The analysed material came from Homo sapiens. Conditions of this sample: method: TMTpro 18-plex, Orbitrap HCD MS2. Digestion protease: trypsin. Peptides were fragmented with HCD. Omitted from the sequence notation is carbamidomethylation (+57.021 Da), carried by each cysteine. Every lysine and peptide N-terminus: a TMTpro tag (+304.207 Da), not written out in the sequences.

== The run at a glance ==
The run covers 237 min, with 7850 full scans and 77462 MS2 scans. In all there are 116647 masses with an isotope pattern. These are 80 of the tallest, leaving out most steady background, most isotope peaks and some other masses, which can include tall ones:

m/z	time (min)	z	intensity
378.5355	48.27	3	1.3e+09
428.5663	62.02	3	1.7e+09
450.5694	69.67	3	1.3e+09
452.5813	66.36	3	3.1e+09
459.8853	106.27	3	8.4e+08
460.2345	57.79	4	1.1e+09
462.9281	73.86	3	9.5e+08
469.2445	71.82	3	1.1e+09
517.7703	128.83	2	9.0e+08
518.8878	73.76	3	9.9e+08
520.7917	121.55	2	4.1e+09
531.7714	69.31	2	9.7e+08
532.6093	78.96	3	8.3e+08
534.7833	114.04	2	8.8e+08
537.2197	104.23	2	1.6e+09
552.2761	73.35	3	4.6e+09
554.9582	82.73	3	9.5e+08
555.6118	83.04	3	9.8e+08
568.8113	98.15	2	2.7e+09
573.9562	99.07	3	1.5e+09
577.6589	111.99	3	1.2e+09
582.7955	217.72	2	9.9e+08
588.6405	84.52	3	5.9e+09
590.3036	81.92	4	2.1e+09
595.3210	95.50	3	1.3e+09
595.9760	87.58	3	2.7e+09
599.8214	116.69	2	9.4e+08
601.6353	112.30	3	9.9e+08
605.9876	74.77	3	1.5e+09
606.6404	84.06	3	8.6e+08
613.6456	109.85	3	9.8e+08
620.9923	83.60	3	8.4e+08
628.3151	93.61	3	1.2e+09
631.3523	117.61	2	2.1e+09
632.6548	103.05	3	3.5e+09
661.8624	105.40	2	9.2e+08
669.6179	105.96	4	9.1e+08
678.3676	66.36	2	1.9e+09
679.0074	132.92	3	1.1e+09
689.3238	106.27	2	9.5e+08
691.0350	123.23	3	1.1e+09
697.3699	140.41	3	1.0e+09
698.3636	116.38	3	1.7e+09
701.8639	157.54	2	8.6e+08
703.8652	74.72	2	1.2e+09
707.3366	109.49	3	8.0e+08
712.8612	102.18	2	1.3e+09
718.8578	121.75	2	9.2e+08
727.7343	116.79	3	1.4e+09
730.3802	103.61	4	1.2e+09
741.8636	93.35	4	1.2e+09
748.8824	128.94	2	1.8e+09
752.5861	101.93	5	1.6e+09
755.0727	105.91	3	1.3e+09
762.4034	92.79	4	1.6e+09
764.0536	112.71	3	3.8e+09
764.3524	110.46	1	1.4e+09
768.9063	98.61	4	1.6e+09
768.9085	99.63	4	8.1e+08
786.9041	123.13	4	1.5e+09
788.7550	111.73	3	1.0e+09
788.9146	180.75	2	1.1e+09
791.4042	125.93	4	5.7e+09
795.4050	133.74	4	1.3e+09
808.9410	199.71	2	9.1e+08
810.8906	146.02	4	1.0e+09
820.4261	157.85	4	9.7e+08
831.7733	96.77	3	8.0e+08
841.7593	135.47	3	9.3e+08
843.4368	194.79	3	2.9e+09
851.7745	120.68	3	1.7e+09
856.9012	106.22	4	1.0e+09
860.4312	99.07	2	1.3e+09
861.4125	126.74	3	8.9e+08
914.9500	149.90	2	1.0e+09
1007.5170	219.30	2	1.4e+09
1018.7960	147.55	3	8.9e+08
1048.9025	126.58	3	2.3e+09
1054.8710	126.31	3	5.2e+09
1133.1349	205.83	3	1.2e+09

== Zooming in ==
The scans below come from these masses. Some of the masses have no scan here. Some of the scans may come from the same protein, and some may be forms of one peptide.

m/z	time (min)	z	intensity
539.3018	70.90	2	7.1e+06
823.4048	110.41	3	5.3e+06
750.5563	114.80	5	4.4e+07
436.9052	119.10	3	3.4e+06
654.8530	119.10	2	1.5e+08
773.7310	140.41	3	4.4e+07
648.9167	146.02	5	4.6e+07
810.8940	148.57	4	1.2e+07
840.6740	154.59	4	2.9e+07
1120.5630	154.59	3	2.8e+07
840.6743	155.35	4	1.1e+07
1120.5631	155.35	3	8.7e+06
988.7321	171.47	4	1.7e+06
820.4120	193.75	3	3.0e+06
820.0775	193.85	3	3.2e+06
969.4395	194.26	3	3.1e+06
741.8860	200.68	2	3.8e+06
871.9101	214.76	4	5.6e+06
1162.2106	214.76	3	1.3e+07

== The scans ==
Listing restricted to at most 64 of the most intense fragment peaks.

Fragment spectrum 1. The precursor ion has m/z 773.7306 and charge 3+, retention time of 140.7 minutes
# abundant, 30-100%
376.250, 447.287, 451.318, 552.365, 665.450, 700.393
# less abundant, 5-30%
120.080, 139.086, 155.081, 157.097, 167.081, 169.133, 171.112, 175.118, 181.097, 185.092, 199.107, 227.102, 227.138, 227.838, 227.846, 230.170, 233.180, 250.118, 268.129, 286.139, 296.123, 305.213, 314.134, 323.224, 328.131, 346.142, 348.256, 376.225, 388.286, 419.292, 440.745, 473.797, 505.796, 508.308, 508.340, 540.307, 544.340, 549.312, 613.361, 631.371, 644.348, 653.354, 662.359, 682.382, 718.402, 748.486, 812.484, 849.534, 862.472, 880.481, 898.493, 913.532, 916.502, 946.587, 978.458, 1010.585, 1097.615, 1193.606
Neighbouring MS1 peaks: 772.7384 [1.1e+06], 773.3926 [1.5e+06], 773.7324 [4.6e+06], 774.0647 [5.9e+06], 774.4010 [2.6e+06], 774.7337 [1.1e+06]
Best match: AAPSSPTPES[Phospho]PTM[Oxidation]LTK
Probability correct: 0.45
Competing matches: AAPSSPT[Phospho]PESPTM[Oxidation]LTK (prob. 0.35); AAPSS[Phospho]PTPESPTM[Oxidation]LTK (prob. 0.20)
These differ only in where the modification sits.
From: Inner centromere protein (INCENP, Q9NQS7)
Fragment matches (first sequence):
- 157.097: PS-CO internal
- 167.081: PS-H2O internal
- 171.112: PT-CO internal
- 181.097: PT-H2O internal
- 185.092: PS internal
- 199.107: PT internal
- 227.102: PE internal
- 268.129: SPT-H2O internal
- 286.139: SPT internal
- 305.213: tag ion
- 328.131: PTM[Oxidation]-H2O internal
- 346.142: PTM[Oxidation] internal
- 348.256: a1
- 376.250: b1
- 419.292: a2
- 447.287: b2
- 451.318: y1
- 473.797: y6-CH4SO^2+
- 505.796: y6^2+
- 540.307: y7-H3PO4^2+
- 544.340: b3
- 552.365: y2
- 613.361: b4-H2O
- 631.371: b4
- 653.354: y9-H3PO4^2+
- 665.450: y3
- 700.393: b5-H2O
- 718.402: b5
- 748.486: y4-CH4SO
- 812.484: y4
- 849.534: y5-CH4SO
- 898.493: b7-H2O
- 913.532: y5
- 916.502: b7
- 946.587: y6-CH4SO
- 1010.585: y6

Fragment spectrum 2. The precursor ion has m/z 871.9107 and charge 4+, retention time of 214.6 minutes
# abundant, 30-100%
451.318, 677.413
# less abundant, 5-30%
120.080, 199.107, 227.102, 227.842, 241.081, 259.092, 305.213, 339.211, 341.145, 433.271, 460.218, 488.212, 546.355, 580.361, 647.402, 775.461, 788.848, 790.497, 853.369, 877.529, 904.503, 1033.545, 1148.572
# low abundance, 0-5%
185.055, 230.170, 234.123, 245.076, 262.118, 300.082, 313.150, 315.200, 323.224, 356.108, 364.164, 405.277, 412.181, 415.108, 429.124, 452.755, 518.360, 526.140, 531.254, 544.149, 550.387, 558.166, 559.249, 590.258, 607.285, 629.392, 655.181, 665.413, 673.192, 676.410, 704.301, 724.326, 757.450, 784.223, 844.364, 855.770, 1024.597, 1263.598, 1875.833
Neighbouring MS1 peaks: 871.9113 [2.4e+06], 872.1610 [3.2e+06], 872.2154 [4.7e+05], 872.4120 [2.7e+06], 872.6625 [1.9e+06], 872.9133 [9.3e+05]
Best match: QITQEEDDS[Phospho]DEEVAPENFFSLPEK
Probability correct: 0.99
From: Proline-rich protein PRCC (PRCC, Q92733)
Fragment matches:
- 120.080: imm F
- 199.107: PE-CO internal
- 227.102: PE internal
- 234.123: NF-CO internal
- 241.081: EE-H2O internal
- 245.076: ED internal
- 259.092: EE internal
- 262.118: NF internal
- 305.213: tag ion
- 339.211: y3^2+
- 341.145: PEN internal
- 405.277: a1
- 412.181: APEN internal
- 433.271: b1
- 451.318: y1
- 488.212: PENF internal
- 518.360: a2
- 546.355: b2
- 580.361: y2
- 629.392: b3-H2O
- 647.402: b3
- 677.413: y3
- 757.450: b4-H2O
- 775.461: b4
- 790.497: y4
- 877.529: y5
- 904.503: b5
- 1024.597: y6
- 1033.545: b6
- 1148.572: b7
- 1263.598: b8
- 1875.833: b14-H3PO4

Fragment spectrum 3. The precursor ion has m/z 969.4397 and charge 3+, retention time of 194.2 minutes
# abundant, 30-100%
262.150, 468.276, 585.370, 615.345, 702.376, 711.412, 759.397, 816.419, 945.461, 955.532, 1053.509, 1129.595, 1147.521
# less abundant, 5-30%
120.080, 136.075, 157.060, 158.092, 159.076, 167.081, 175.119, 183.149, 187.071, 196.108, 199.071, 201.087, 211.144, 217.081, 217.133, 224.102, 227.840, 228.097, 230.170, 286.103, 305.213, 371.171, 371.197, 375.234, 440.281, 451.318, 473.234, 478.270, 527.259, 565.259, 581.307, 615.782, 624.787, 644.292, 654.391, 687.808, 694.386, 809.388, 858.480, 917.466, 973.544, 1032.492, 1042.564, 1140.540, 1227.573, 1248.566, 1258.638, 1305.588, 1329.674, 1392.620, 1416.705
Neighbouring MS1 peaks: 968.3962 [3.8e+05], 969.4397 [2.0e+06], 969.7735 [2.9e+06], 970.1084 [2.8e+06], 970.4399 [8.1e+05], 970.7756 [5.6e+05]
Best match: YFSGGESDTGSSAESSPFGS[Phospho]PLLSR
Probability correct: 0.99
From: C2 calcium-dependent domain-containing protein 4C (C2CD4C, Q8TF44)
Fragment matches:
- 120.080: imm F
- 136.075: imm Y
- 158.092: y1-NH3
- 159.076: TG internal
- 175.119: y1
- 183.149: PL-CO internal
- 187.071: GE internal
- 199.071: ES-H2O internal
- 201.087: AE internal
- 211.144: PL internal
- 217.081: ES internal
- 262.150: y2
- 305.213: tag ion
- 375.234: y3
- 440.281: a1
- 468.276: b1
- 478.270: y9-H3PO4^2+
- 527.259: y9^2+
- 585.370: y5
- 615.345: b2
- 654.391: y6-H3PO4
- 702.376: b3
- 711.412: y7-H3PO4
- 759.397: b4
- 809.388: y7
- 816.419: b5
- 858.480: y8-H3PO4
- 917.466: a6
- 945.461: b6
- 955.532: y9-H3PO4
- 1032.492: b7
- 1042.564: y10-H3PO4
- 1053.509: y9
- 1129.595: y11-H3PO4
- 1140.540: y10
- 1147.521: b8
- 1227.573: y11
- 1248.566: b9
- 1258.638: y12-H3PO4
- 1305.588: b10
- 1329.674: y13-H3PO4
- 1392.620: b11
- 1416.705: y14-H3PO4

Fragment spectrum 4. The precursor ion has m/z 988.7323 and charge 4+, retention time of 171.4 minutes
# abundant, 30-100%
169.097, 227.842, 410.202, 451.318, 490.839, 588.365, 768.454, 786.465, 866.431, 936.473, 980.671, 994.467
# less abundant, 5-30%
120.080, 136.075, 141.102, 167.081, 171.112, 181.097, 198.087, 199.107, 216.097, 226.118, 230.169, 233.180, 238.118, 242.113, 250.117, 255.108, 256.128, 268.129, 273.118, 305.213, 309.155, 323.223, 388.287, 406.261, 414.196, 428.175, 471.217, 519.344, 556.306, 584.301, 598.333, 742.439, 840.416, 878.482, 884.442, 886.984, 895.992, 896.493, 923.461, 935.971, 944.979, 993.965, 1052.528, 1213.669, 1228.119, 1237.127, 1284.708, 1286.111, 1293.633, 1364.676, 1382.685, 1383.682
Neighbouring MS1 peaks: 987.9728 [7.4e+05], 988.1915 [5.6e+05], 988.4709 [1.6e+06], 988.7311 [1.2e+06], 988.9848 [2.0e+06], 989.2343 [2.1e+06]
Best match: TLS[Phospho]PTPASATAPTSQGIPT[Phospho]S[Phospho]DEESTPKK
Probability correct: 0.85
From: Inner centromere protein (INCENP, Q9NQS7)
Fragment matches:
- 238.118: PAS-H2O internal
- 255.108: SQG-H2O internal
- 256.128: PAS internal
- 273.118: SQG internal
- 305.213: tag ion
- 406.261: b1
- 414.196: PTSQ internal
- 451.318: y1
- 471.217: PTSQG internal
- 490.839: y3^2+
- 519.344: b2
- 584.301: PTSQGI internal
- 588.365: b3-H3PO4
- 786.465: b5-H3PO4
- 866.431: b5-H2O
- 884.442: b5
- 944.979: y11-H3PO4^2+
- 980.671: y3
- 993.965: y11^2+
- 994.467: y11^2+ isotope
- 1052.528: b7
- 1213.669: b10-H3PO4
- 1284.708: b11-H3PO4
- 1293.633: b10-H2O
- 1364.676: b11-H2O
- 1382.685: b11
- 1383.682: b11 isotope

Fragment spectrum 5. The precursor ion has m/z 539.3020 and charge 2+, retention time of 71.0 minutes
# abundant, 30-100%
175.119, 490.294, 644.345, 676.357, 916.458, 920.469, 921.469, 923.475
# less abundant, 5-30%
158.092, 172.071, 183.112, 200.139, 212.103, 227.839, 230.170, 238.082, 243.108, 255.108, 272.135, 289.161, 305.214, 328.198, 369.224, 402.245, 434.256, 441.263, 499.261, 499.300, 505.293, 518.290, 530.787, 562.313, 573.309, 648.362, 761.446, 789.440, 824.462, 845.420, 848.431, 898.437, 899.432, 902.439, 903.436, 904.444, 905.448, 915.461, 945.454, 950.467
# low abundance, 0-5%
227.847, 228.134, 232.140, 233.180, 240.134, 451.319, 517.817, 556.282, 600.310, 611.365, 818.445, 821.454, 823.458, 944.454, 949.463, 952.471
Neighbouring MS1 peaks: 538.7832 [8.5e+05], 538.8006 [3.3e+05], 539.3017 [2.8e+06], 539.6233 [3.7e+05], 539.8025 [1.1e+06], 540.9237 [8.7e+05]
Best match: EAGNINR
Probability correct: 0.99
From: Kinesin-like protein KIF15 (KIF15, Q9NS87)
Fragment matches:
- 158.092: y1-NH3
- 175.119: y1
- 243.108: AGN internal
- 272.135: y2-NH3
- 289.161: y2
- 305.214: tag ion
- 402.245: y3
- 434.256: b1
- 499.261: y4-NH3
- 505.293: b2
- 530.787: p-NH3^2+
- 556.282: y5-NH3
- 562.313: b3
- 573.309: y5
- 644.345: y6
- 648.362: a4
- 676.357: b4
- 761.446: a5
- 789.440: b5

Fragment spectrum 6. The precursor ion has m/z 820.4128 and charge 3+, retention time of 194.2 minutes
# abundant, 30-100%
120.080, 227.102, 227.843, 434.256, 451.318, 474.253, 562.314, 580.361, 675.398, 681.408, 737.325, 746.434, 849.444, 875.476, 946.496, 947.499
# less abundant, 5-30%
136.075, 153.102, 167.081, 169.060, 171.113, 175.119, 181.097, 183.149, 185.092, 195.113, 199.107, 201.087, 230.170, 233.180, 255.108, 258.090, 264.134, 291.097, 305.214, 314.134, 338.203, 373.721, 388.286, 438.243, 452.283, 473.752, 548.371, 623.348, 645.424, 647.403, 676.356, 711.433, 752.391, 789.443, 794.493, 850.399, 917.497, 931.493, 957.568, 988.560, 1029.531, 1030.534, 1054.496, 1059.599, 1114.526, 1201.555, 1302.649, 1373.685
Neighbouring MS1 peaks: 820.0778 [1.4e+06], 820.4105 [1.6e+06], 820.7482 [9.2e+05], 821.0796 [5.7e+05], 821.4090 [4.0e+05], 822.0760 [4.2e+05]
Best match: EQLAELASGQT[Phospho]PPESFLTR isolated at M+1
Probability correct: 0.85
Competing matches: EQLAELAS[Phospho]GQTPPESFLTR isolated at M+1 (prob. 0.10)
These differ only in where the modification sits.
From: Kinesin-like protein KIF15 (KIF15, Q9NS87)
Fragment matches (first sequence):
- 120.080: imm F
- 175.119: y1
- 305.214: tag ion
- 314.134: PES internal
- 434.256: b1
- 473.752: y8^2+
- 474.253: y8^2+ isotope
- 562.314: b2
- 623.348: y5
- 647.403: a3
- 675.398: b3
- 746.434: b4
- 752.391: y6
- 849.444: y7
- 875.476: b5
- 946.496: y8
- 947.499: y8 isotope
- 988.560: b6
- 1029.531: y9-H3PO4
- 1030.534: y9-H3PO4 isotope
- 1059.599: b7

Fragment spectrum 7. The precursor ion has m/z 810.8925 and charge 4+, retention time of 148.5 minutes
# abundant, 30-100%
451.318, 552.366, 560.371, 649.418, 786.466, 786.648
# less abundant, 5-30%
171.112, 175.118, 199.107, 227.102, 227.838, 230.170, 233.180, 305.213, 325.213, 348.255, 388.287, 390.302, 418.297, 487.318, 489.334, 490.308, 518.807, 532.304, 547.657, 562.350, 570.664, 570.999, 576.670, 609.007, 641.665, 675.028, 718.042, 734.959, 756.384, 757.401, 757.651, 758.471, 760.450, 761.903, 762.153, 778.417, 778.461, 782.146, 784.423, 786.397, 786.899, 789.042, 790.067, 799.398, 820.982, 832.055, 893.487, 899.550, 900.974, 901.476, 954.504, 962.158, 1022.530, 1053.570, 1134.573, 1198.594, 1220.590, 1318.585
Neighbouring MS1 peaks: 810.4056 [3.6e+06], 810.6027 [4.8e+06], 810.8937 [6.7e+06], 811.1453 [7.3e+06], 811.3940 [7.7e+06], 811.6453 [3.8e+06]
Best match: IAAPELHKGDS[Phospho]DS[Phospho]EEDEPTK
Probability correct: 0.99
From: Proline-rich protein PRCC (PRCC, Q92733)
Fragment matches:
- 171.112: PT-CO internal
- 199.107: PT internal
- 227.102: PE internal
- 305.213: tag ion
- 325.213: y3^2+
- 390.302: a1
- 418.297: b1
- 451.318: y1
- 489.334: b2
- 490.308: b8^3+
- 518.807: b7^2+
- 547.657: b10^3+
- 552.366: y2
- 560.371: b3
- 641.665: b12^3+
- 649.418: y3
- 734.959: b8^2+
- 758.471: a5
- 760.450: y4-H2O
- 778.461: y4
- 786.397: p-H3PO4^4+
- 786.466: b5
- 786.648: p-H3PO4^4+ isotope
- 786.899: p-H3PO4^4+ 2nd isotope
- 820.982: b10^2+
- 893.487: y5
- 899.550: b6
- 1022.530: y6
- 1220.590: y8-H3PO4

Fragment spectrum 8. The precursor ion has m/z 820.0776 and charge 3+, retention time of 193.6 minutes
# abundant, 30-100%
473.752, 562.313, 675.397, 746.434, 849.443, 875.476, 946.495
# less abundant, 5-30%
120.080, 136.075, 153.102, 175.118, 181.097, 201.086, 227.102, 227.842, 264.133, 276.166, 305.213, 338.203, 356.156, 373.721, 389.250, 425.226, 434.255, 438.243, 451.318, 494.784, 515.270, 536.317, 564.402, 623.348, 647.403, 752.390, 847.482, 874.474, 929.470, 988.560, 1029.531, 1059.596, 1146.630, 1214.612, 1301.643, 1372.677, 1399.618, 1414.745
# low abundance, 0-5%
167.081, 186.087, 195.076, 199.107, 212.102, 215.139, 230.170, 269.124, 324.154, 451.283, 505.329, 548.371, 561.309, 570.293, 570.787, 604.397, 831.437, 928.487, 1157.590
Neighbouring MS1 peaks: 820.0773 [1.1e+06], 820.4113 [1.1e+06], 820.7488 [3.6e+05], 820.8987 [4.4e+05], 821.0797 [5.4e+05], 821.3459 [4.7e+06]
Best match: EQLAELASGQT[Phospho]PPESFLTR
Probability correct: 0.99
From: Kinesin-like protein KIF15 (KIF15, Q9NS87)
Fragment matches:
- 120.080: imm F
- 175.118: y1
- 186.087: GQ internal
- 199.107: PE-CO internal
- 201.086: AE internal
- 215.139: LT internal
- 227.102: PE internal
- 276.166: y2
- 305.213: tag ion
- 324.154: PPE internal
- 389.250: y3
- 425.226: y7^2+
- 434.255: b1
- 473.752: y8^2+
- 515.270: y9-H3PO4^2+
- 536.317: y4
- 562.313: b2
- 623.348: y5
- 647.403: a3
- 675.397: b3
- 746.434: b4
- 752.390: y6
- 831.437: y7-H2O
- 847.482: a5
- 849.443: y7
- 875.476: b5
- 928.487: y8-H2O
- 929.470: y8-NH3
- 946.495: y8
- 988.560: b6
- 1029.531: y9-H3PO4
- 1059.596: b7
- 1146.630: b8
- 1157.590: y10-H3PO4
- 1214.612: y11-H3PO4
- 1301.643: y12-H3PO4
- 1372.677: y13-H3PO4
- 1399.618: y12
- 1414.745: b11-H3PO4

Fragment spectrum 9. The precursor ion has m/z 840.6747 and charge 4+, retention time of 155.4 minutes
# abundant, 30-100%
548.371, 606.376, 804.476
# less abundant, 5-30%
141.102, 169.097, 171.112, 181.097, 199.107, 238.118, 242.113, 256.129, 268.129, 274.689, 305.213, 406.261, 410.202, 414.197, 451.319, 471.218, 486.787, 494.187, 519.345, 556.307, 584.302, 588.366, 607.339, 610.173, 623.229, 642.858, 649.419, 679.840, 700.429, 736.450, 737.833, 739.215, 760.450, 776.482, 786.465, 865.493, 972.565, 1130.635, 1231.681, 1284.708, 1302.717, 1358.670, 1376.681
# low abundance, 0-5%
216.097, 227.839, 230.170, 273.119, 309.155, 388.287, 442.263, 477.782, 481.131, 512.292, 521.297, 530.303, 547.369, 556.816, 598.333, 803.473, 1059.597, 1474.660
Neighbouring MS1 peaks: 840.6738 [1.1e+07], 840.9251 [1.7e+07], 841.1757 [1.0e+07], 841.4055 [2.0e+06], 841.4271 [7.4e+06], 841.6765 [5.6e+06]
Against scan 4, the neutral mass is about 592.23 Da lighter. The peaks in common include scan 4's b1, b2 and y1.
Best match: TLSPTPASATAPTSQGIPTS[Phospho]DEESTPK
Probability correct: 0.65
Competing matches: TLSPTPASATAPTSQGIPT[Phospho]SDEESTPK (prob. 0.30)
These differ only in where the modification sits.
From: Inner centromere protein (INCENP, Q9NQS7)
Fragment matches (first sequence):
- 141.102: PA-CO internal
- 169.097: PA internal
- 171.112: GI internal
- 181.097: PT-H2O internal
- 199.107: PT internal
- 216.097: SQ internal
- 238.118: PAS-H2O internal
- 256.129: PAS internal
- 273.119: SQG internal
- 274.689: y2^2+
- 305.213: tag ion
- 406.261: b1
- 414.197: PTSQ internal
- 451.319: y1
- 471.218: PTSQG internal
- 481.131: PTS[Phospho]D internal
- 519.345: b2
- 548.371: y2
- 584.302: PTSQGI internal
- 588.366: b3-H2O
- 606.376: b3
- 610.173: PTS[Phospho]DE internal
- 649.419: y3
- 736.450: y4
- 737.833: y10^2+
- 739.215: PTS[Phospho]DEE internal
- 776.482: a5
- 786.465: b5-H2O
- 804.476: b5
- 865.493: y5
- 972.565: b7
- 1059.597: b8
- 1130.635: b9
- 1231.681: b10
- 1284.708: b11-H2O
- 1302.717: b11
- 1376.681: y10-H3PO4
- 1474.660: y10

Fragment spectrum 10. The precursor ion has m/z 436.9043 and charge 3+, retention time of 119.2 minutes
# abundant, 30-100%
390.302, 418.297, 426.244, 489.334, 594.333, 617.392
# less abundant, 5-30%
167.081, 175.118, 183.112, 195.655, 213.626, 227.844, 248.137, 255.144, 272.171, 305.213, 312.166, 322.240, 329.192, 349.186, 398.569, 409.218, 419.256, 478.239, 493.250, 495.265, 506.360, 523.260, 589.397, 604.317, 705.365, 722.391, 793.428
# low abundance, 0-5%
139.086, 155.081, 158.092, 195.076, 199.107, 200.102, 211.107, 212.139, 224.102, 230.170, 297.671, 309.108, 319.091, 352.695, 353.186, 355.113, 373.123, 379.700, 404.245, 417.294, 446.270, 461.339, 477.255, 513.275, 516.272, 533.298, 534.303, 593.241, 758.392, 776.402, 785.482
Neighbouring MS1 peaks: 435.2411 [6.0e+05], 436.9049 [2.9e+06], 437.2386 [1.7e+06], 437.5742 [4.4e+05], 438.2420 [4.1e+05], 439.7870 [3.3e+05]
Best match: IAQVS[Phospho]PGPR
Probability correct: 0.99
From: Inner centromere protein (INCENP, Q9NQS7)
Fragment matches:
- 155.081: PG internal
- 158.092: y1-NH3
- 175.118: y1
- 200.102: AQ internal
- 213.626: y4^2+
- 248.137: y5-H3PO4^2+
- 255.144: y2-NH3
- 272.171: y2
- 297.671: y6-H3PO4^2+
- 305.213: tag ion
- 312.166: y3-NH3
- 329.192: y3
- 390.302: a1
- 404.245: p-H3PO4^3+
- 409.218: y4-NH3
- 418.297: b1
- 426.244: y4
- 461.339: a2
- 489.334: b2
- 495.265: y5-H3PO4
- 589.397: a3
- 593.241: y5
- 594.333: y6-H3PO4
- 617.392: b3
- 722.391: y7-H3PO4
- 785.482: b5-H3PO4
- 793.428: y8-H3PO4

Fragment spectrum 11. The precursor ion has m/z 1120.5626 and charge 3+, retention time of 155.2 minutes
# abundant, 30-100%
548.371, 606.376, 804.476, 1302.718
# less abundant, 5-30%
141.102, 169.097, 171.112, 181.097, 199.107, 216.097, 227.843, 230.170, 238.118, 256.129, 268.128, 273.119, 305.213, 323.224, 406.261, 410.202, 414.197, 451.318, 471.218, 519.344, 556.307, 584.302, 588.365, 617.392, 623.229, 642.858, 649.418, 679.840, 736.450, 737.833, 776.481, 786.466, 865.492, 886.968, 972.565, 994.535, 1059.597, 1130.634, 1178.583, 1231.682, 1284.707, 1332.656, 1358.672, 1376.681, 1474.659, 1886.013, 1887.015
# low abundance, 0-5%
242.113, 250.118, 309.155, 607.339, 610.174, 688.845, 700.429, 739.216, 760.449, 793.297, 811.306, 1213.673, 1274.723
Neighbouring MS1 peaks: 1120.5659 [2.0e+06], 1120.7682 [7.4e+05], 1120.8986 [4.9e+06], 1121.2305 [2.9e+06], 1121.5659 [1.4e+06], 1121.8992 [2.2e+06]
Compared with scan 4, the neutral mass is about 592.23 Da lighter. The peaks in common include scan 4's b1, b2 and y1.
Best match: TLSPTPASATAPTSQGIPTS[Phospho]DEESTPK
Probability correct: 0.90
Competing matches: TLSPTPASATAPTSQGIPT[Phospho]SDEESTPK (prob. 0.05)
These differ only in where the modification sits.
From: Inner centromere protein (INCENP, Q9NQS7)
Fragment matches (first sequence):
- 141.102: PA-CO internal
- 169.097: PA internal
- 171.112: GI internal
- 181.097: PT-H2O internal
- 199.107: PT internal
- 216.097: SQ internal
- 238.118: PAS-H2O internal
- 256.129: PAS internal
- 273.119: SQG internal
- 305.213: tag ion
- 406.261: b1
- 414.197: PTSQ internal
- 451.318: y1
- 471.218: PTSQG internal
- 519.344: b2
- 548.371: y2
- 584.302: PTSQGI internal
- 588.365: b3-H2O
- 606.376: b3
- 610.174: PTS[Phospho]DE internal
- 649.418: y3
- 688.845: y10-H3PO4^2+
- 736.450: y4
- 737.833: y10^2+
- 739.216: PTS[Phospho]DEE internal
- 776.481: a5
- 786.466: b5-H2O
- 804.476: b5
- 865.492: y5
- 972.565: b7
- 994.535: y6
- 1059.597: b8
- 1130.634: b9
- 1178.583: y8-H3PO4
- 1213.673: b10-H2O
- 1231.682: b10
- 1274.723: a11
- 1284.707: b11-H2O
- 1302.718: b11
- 1376.681: y10-H3PO4
- 1474.659: y10
- 1886.013: b17
- 1887.015: b17 isotope

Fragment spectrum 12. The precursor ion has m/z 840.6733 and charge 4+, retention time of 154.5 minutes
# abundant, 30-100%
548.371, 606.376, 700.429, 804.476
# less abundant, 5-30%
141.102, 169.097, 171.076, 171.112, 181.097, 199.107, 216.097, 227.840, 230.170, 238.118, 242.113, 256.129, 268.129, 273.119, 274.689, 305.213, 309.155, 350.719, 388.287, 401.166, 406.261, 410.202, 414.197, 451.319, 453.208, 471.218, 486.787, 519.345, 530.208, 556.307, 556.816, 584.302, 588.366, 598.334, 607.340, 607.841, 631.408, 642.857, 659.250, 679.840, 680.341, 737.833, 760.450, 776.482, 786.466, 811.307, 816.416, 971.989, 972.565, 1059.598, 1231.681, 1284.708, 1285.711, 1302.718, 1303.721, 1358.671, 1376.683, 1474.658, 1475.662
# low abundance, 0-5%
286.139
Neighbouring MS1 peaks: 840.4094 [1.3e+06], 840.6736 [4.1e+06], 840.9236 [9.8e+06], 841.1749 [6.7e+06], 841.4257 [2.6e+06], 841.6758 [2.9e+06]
The same neutral mass as scan 11, at another charge. A modification may sit on another residue here, which would move the fragments between the two sites. The peaks in common include scan 11's b7, b8, b10, b11, y1, y2, y10 and y10^2+.
Best match: TLSPTPASATAPTSQGIPTSDEEST[Phospho]PK
Probability correct: 0.95
From: Inner centromere protein (INCENP, Q9NQS7)
Fragment matches:
- 141.102: PA-CO internal
- 169.097: PA internal
- 171.112: GI internal
- 181.097: PT-H2O internal
- 199.107: PT internal
- 216.097: SQ internal
- 238.118: PAS-H2O internal
- 256.129: PAS internal
- 268.129: SPT-H2O internal
- 273.119: SQG internal
- 274.689: y2^2+
- 286.139: SPT internal
- 305.213: tag ion
- 401.166: PTSD internal
- 406.261: b1
- 414.197: PTSQ internal
- 451.319: y1
- 471.218: PTSQG internal
- 519.345: b2
- 530.208: PTSDE internal
- 548.371: y2
- 584.302: PTSQGI internal
- 588.366: b3-H2O
- 606.376: b3
- 631.408: y3-H3PO4
- 659.250: PTSDEE internal
- 737.833: y10^2+
- 776.482: a5
- 786.466: b5-H2O
- 804.476: b5
- 816.416: y4
- 972.565: b7
- 1059.598: b8
- 1231.681: b10
- 1284.708: b11-H2O
- 1285.711: b11-H2O isotope
- 1302.718: b11
- 1303.721: b11 isotope
- 1376.683: y10-H3PO4
- 1474.658: y10
- 1475.662: y10 isotope

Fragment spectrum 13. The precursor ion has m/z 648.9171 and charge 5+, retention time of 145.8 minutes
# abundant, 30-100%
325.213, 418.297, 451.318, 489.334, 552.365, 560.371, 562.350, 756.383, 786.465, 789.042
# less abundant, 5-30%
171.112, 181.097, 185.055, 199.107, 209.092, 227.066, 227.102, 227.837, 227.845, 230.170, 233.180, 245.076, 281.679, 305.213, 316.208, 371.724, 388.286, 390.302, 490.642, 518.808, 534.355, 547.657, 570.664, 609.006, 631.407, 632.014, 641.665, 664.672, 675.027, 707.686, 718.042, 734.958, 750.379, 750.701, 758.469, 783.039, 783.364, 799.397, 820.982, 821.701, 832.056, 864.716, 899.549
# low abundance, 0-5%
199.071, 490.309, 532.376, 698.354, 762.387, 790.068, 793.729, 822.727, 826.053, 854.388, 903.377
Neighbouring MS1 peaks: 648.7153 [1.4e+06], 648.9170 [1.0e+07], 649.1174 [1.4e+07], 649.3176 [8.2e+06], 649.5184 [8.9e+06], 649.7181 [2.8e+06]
The same neutral mass as scan 7, in a different charge state, but 3 min earlier. Recurring here: that scan's b8^2+, b8^3+, b10^2+, b10^3+, b12^3+, y1, y2 and y3^2+.
Best match: IAAPELHKGDS[Phospho]DS[Phospho]EEDEPTK
Probability correct: 0.70
Competing matches: IAAPELHKGDSDS[Phospho]EEDEPT[Phospho]K (prob. 0.15); IAAPELHKGDS[Phospho]DSEEDEPT[Phospho]K (prob. 0.10)
These differ only in where the modification sits.
From: Proline-rich protein PRCC (PRCC, Q92733)
Fragment matches (first sequence):
- 171.112: PT-CO internal
- 181.097: PT-H2O internal
- 199.107: PT internal
- 209.092: PE-H2O internal
- 227.066: ED-H2O internal
- 227.102: PE internal
- 245.076: ED internal
- 305.213: tag ion
- 316.208: y3-H2O^2+
- 325.213: y3^2+
- 390.302: a1
- 418.297: b1
- 451.318: y1
- 489.334: b2
- 490.309: b8^3+
- 490.642: b8^3+ isotope
- 518.808: b7^2+
- 532.376: a3
- 534.355: y2-H2O
- 547.657: b10^3+
- 552.365: y2
- 560.371: b3
- 631.407: y3-H2O
- 641.665: b12^3+
- 734.958: b8^2+
- 758.469: a5
- 783.364: b15^3+
- 786.465: b5
- 820.982: b10^2+
- 821.701: b16^3+
- 864.716: b17^3+
- 899.549: b6

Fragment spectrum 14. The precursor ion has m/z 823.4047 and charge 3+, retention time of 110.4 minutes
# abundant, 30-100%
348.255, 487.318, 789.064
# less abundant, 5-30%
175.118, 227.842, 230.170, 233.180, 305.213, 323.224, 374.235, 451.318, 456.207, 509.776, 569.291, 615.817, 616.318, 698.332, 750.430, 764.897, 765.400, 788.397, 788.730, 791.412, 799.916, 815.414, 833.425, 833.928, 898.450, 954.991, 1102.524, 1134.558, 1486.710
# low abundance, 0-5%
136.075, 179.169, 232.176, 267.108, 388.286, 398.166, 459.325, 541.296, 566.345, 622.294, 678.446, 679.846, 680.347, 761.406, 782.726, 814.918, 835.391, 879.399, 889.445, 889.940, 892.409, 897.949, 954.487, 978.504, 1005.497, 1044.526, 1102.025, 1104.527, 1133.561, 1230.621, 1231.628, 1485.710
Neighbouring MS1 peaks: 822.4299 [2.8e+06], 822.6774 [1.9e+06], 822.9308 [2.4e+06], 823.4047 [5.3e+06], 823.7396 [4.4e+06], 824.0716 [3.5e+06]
Best match: unassigned

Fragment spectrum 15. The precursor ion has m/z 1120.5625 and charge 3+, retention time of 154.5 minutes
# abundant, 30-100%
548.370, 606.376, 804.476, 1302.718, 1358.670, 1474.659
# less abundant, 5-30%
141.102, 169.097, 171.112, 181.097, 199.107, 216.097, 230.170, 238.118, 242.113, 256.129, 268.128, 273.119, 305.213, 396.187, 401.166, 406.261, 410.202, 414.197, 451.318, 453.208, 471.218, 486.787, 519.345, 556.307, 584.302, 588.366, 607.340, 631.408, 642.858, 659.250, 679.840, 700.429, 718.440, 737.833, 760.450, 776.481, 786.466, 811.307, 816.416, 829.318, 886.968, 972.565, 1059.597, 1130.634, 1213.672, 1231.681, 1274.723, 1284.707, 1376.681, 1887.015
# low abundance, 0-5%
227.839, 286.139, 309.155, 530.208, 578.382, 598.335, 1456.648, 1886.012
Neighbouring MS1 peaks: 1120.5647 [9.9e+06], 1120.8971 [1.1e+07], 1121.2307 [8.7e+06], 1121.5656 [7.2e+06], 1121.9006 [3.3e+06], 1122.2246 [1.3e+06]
Same precursor as scan 11. A modification may sit on another residue here, which would move the fragments between the two sites. The peaks in common include that scan's b9, b10, b11, b17, y1, y2, y10 and y10^2+.
Best match: TLSPTPASATAPTSQGIPTSDEEST[Phospho]PK
Probability correct: 0.95
From: Inner centromere protein (INCENP, Q9NQS7)
Fragment matches:
- 141.102: PA-CO internal
- 169.097: PA internal
- 171.112: GI internal
- 181.097: PT-H2O internal
- 199.107: PT internal
- 216.097: SQ internal
- 238.118: PAS-H2O internal
- 256.129: PAS internal
- 268.128: SPT-H2O internal
- 273.119: SQG internal
- 286.139: SPT internal
- 305.213: tag ion
- 401.166: PTSD internal
- 406.261: b1
- 414.197: PTSQ internal
- 451.318: y1
- 471.218: PTSQG internal
- 519.345: b2
- 530.208: PTSDE internal
- 548.370: y2
- 578.382: a3
- 584.302: PTSQGI internal
- 588.366: b3-H2O
- 606.376: b3
- 631.408: y3-H3PO4
- 659.250: PTSDEE internal
- 718.440: y4-H3PO4
- 737.833: y10^2+
- 776.481: a5
- 786.466: b5-H2O
- 804.476: b5
- 816.416: y4
- 972.565: b7
- 1059.597: b8
- 1130.634: b9
- 1213.672: b10-H2O
- 1231.681: b10
- 1274.723: a11
- 1284.707: b11-H2O
- 1302.718: b11
- 1376.681: y10-H3PO4
- 1456.648: y10-H2O
- 1474.659: y10
- 1886.012: b17
- 1887.015: b17 isotope

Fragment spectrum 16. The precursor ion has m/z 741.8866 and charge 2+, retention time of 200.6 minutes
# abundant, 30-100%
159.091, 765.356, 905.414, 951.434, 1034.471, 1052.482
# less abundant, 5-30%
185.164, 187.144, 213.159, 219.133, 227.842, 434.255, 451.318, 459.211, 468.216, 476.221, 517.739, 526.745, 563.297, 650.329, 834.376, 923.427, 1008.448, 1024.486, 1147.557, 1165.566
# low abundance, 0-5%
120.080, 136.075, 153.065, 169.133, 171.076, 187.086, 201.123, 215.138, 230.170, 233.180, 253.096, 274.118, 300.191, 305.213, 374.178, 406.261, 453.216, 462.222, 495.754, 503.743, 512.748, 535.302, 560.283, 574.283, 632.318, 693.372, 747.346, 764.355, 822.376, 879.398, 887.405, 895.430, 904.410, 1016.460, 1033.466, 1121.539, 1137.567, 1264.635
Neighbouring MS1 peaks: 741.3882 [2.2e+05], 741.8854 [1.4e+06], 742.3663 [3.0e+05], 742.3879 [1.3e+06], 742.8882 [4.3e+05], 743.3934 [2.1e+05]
Best match: EESDWTIVLS
Probability correct: 0.99
From: Branched-chain-amino-acid aminotransferase, cytosolic (BCAT1, P54687)
Fragment matches:
- 159.091: imm W
- 185.164: IV-CO internal
- 187.144: TI-CO internal
- 201.123: y2-H2O
- 213.159: IV internal
- 215.138: TI internal
- 219.133: y2
- 300.191: y3-H2O
- 305.213: tag ion
- 406.261: a1
- 434.255: b1
- 535.302: a2
- 563.297: b2
- 632.318: b3-H2O
- 650.329: b3
- 747.346: b4-H2O
- 765.356: b4
- 951.434: b5
- 1024.486: a6
- 1034.471: b6-H2O
- 1052.482: b6
- 1137.567: a7
- 1147.557: b7-H2O
- 1165.566: b7
- 1264.635: b8

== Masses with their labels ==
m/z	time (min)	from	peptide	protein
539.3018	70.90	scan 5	EAGNINR	KIF15
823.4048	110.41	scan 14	unlabelled	-
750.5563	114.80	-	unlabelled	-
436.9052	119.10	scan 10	IAQVS[Phospho]PGPR	INCENP
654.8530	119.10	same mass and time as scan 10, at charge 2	IAQVS[Phospho]PGPR	INCENP
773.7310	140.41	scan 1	AAPSSPTPES[Phospho]PTM[Oxidation]LTK (site uncertain)	INCENP
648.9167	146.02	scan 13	IAAPELHKGDS[Phospho]DS[Phospho]EEDEPTK (site uncertain)	PRCC
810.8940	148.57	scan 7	IAAPELHKGDS[Phospho]DS[Phospho]EEDEPTK	PRCC
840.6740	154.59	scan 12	TLSPTPASATAPTSQGIPTSDEEST[Phospho]PK	INCENP
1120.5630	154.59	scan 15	TLSPTPASATAPTSQGIPTSDEEST[Phospho]PK	INCENP
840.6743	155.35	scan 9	TLSPTPASATAPTSQGIPTS[Phospho]DEESTPK (site uncertain)	INCENP
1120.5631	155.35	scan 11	TLSPTPASATAPTSQGIPTS[Phospho]DEESTPK (site uncertain)	INCENP
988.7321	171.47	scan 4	TLS[Phospho]PTPASATAPTSQGIPT[Phospho]S[Phospho]DEESTPKK	INCENP
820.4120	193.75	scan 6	EQLAELASGQT[Phospho]PPESFLTR isolated at M+1 (site uncertain)	KIF15
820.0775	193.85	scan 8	EQLAELASGQT[Phospho]PPESFLTR	KIF15
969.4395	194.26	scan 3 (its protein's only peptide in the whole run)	YFSGGESDTGSSAESSPFGS[Phospho]PLLSR	C2CD4C (rests on one peptide)
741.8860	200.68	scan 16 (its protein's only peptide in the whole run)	EESDWTIVLS	BCAT1 (rests on one peptide)
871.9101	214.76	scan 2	QITQEEDDS[Phospho]DEEVAPENFFSLPEK	PRCC
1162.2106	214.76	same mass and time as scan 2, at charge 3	QITQEEDDS[Phospho]DEEVAPENFFSLPEK	PRCC

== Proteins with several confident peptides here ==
- Scans 1, 4, 9, 10, 11, 12 and 15: 4 peptides of Inner centromere protein (INCENP, Q9NQS7). These scans cover residues 139-154, 195-222 and 259-267 of its 918 residues.
- Scans 2, 7 and 13: 2 peptides of Proline-rich protein PRCC (PRCC, Q92733). These scans cover residues 147-166 and 259-282 of its 491 residues.
- Scans 5, 6 and 8: 2 peptides of Kinesin-like protein KIF15 (KIF15, Q9NS87). These scans cover residues 284-290 and 389-407 of its 1388 residues.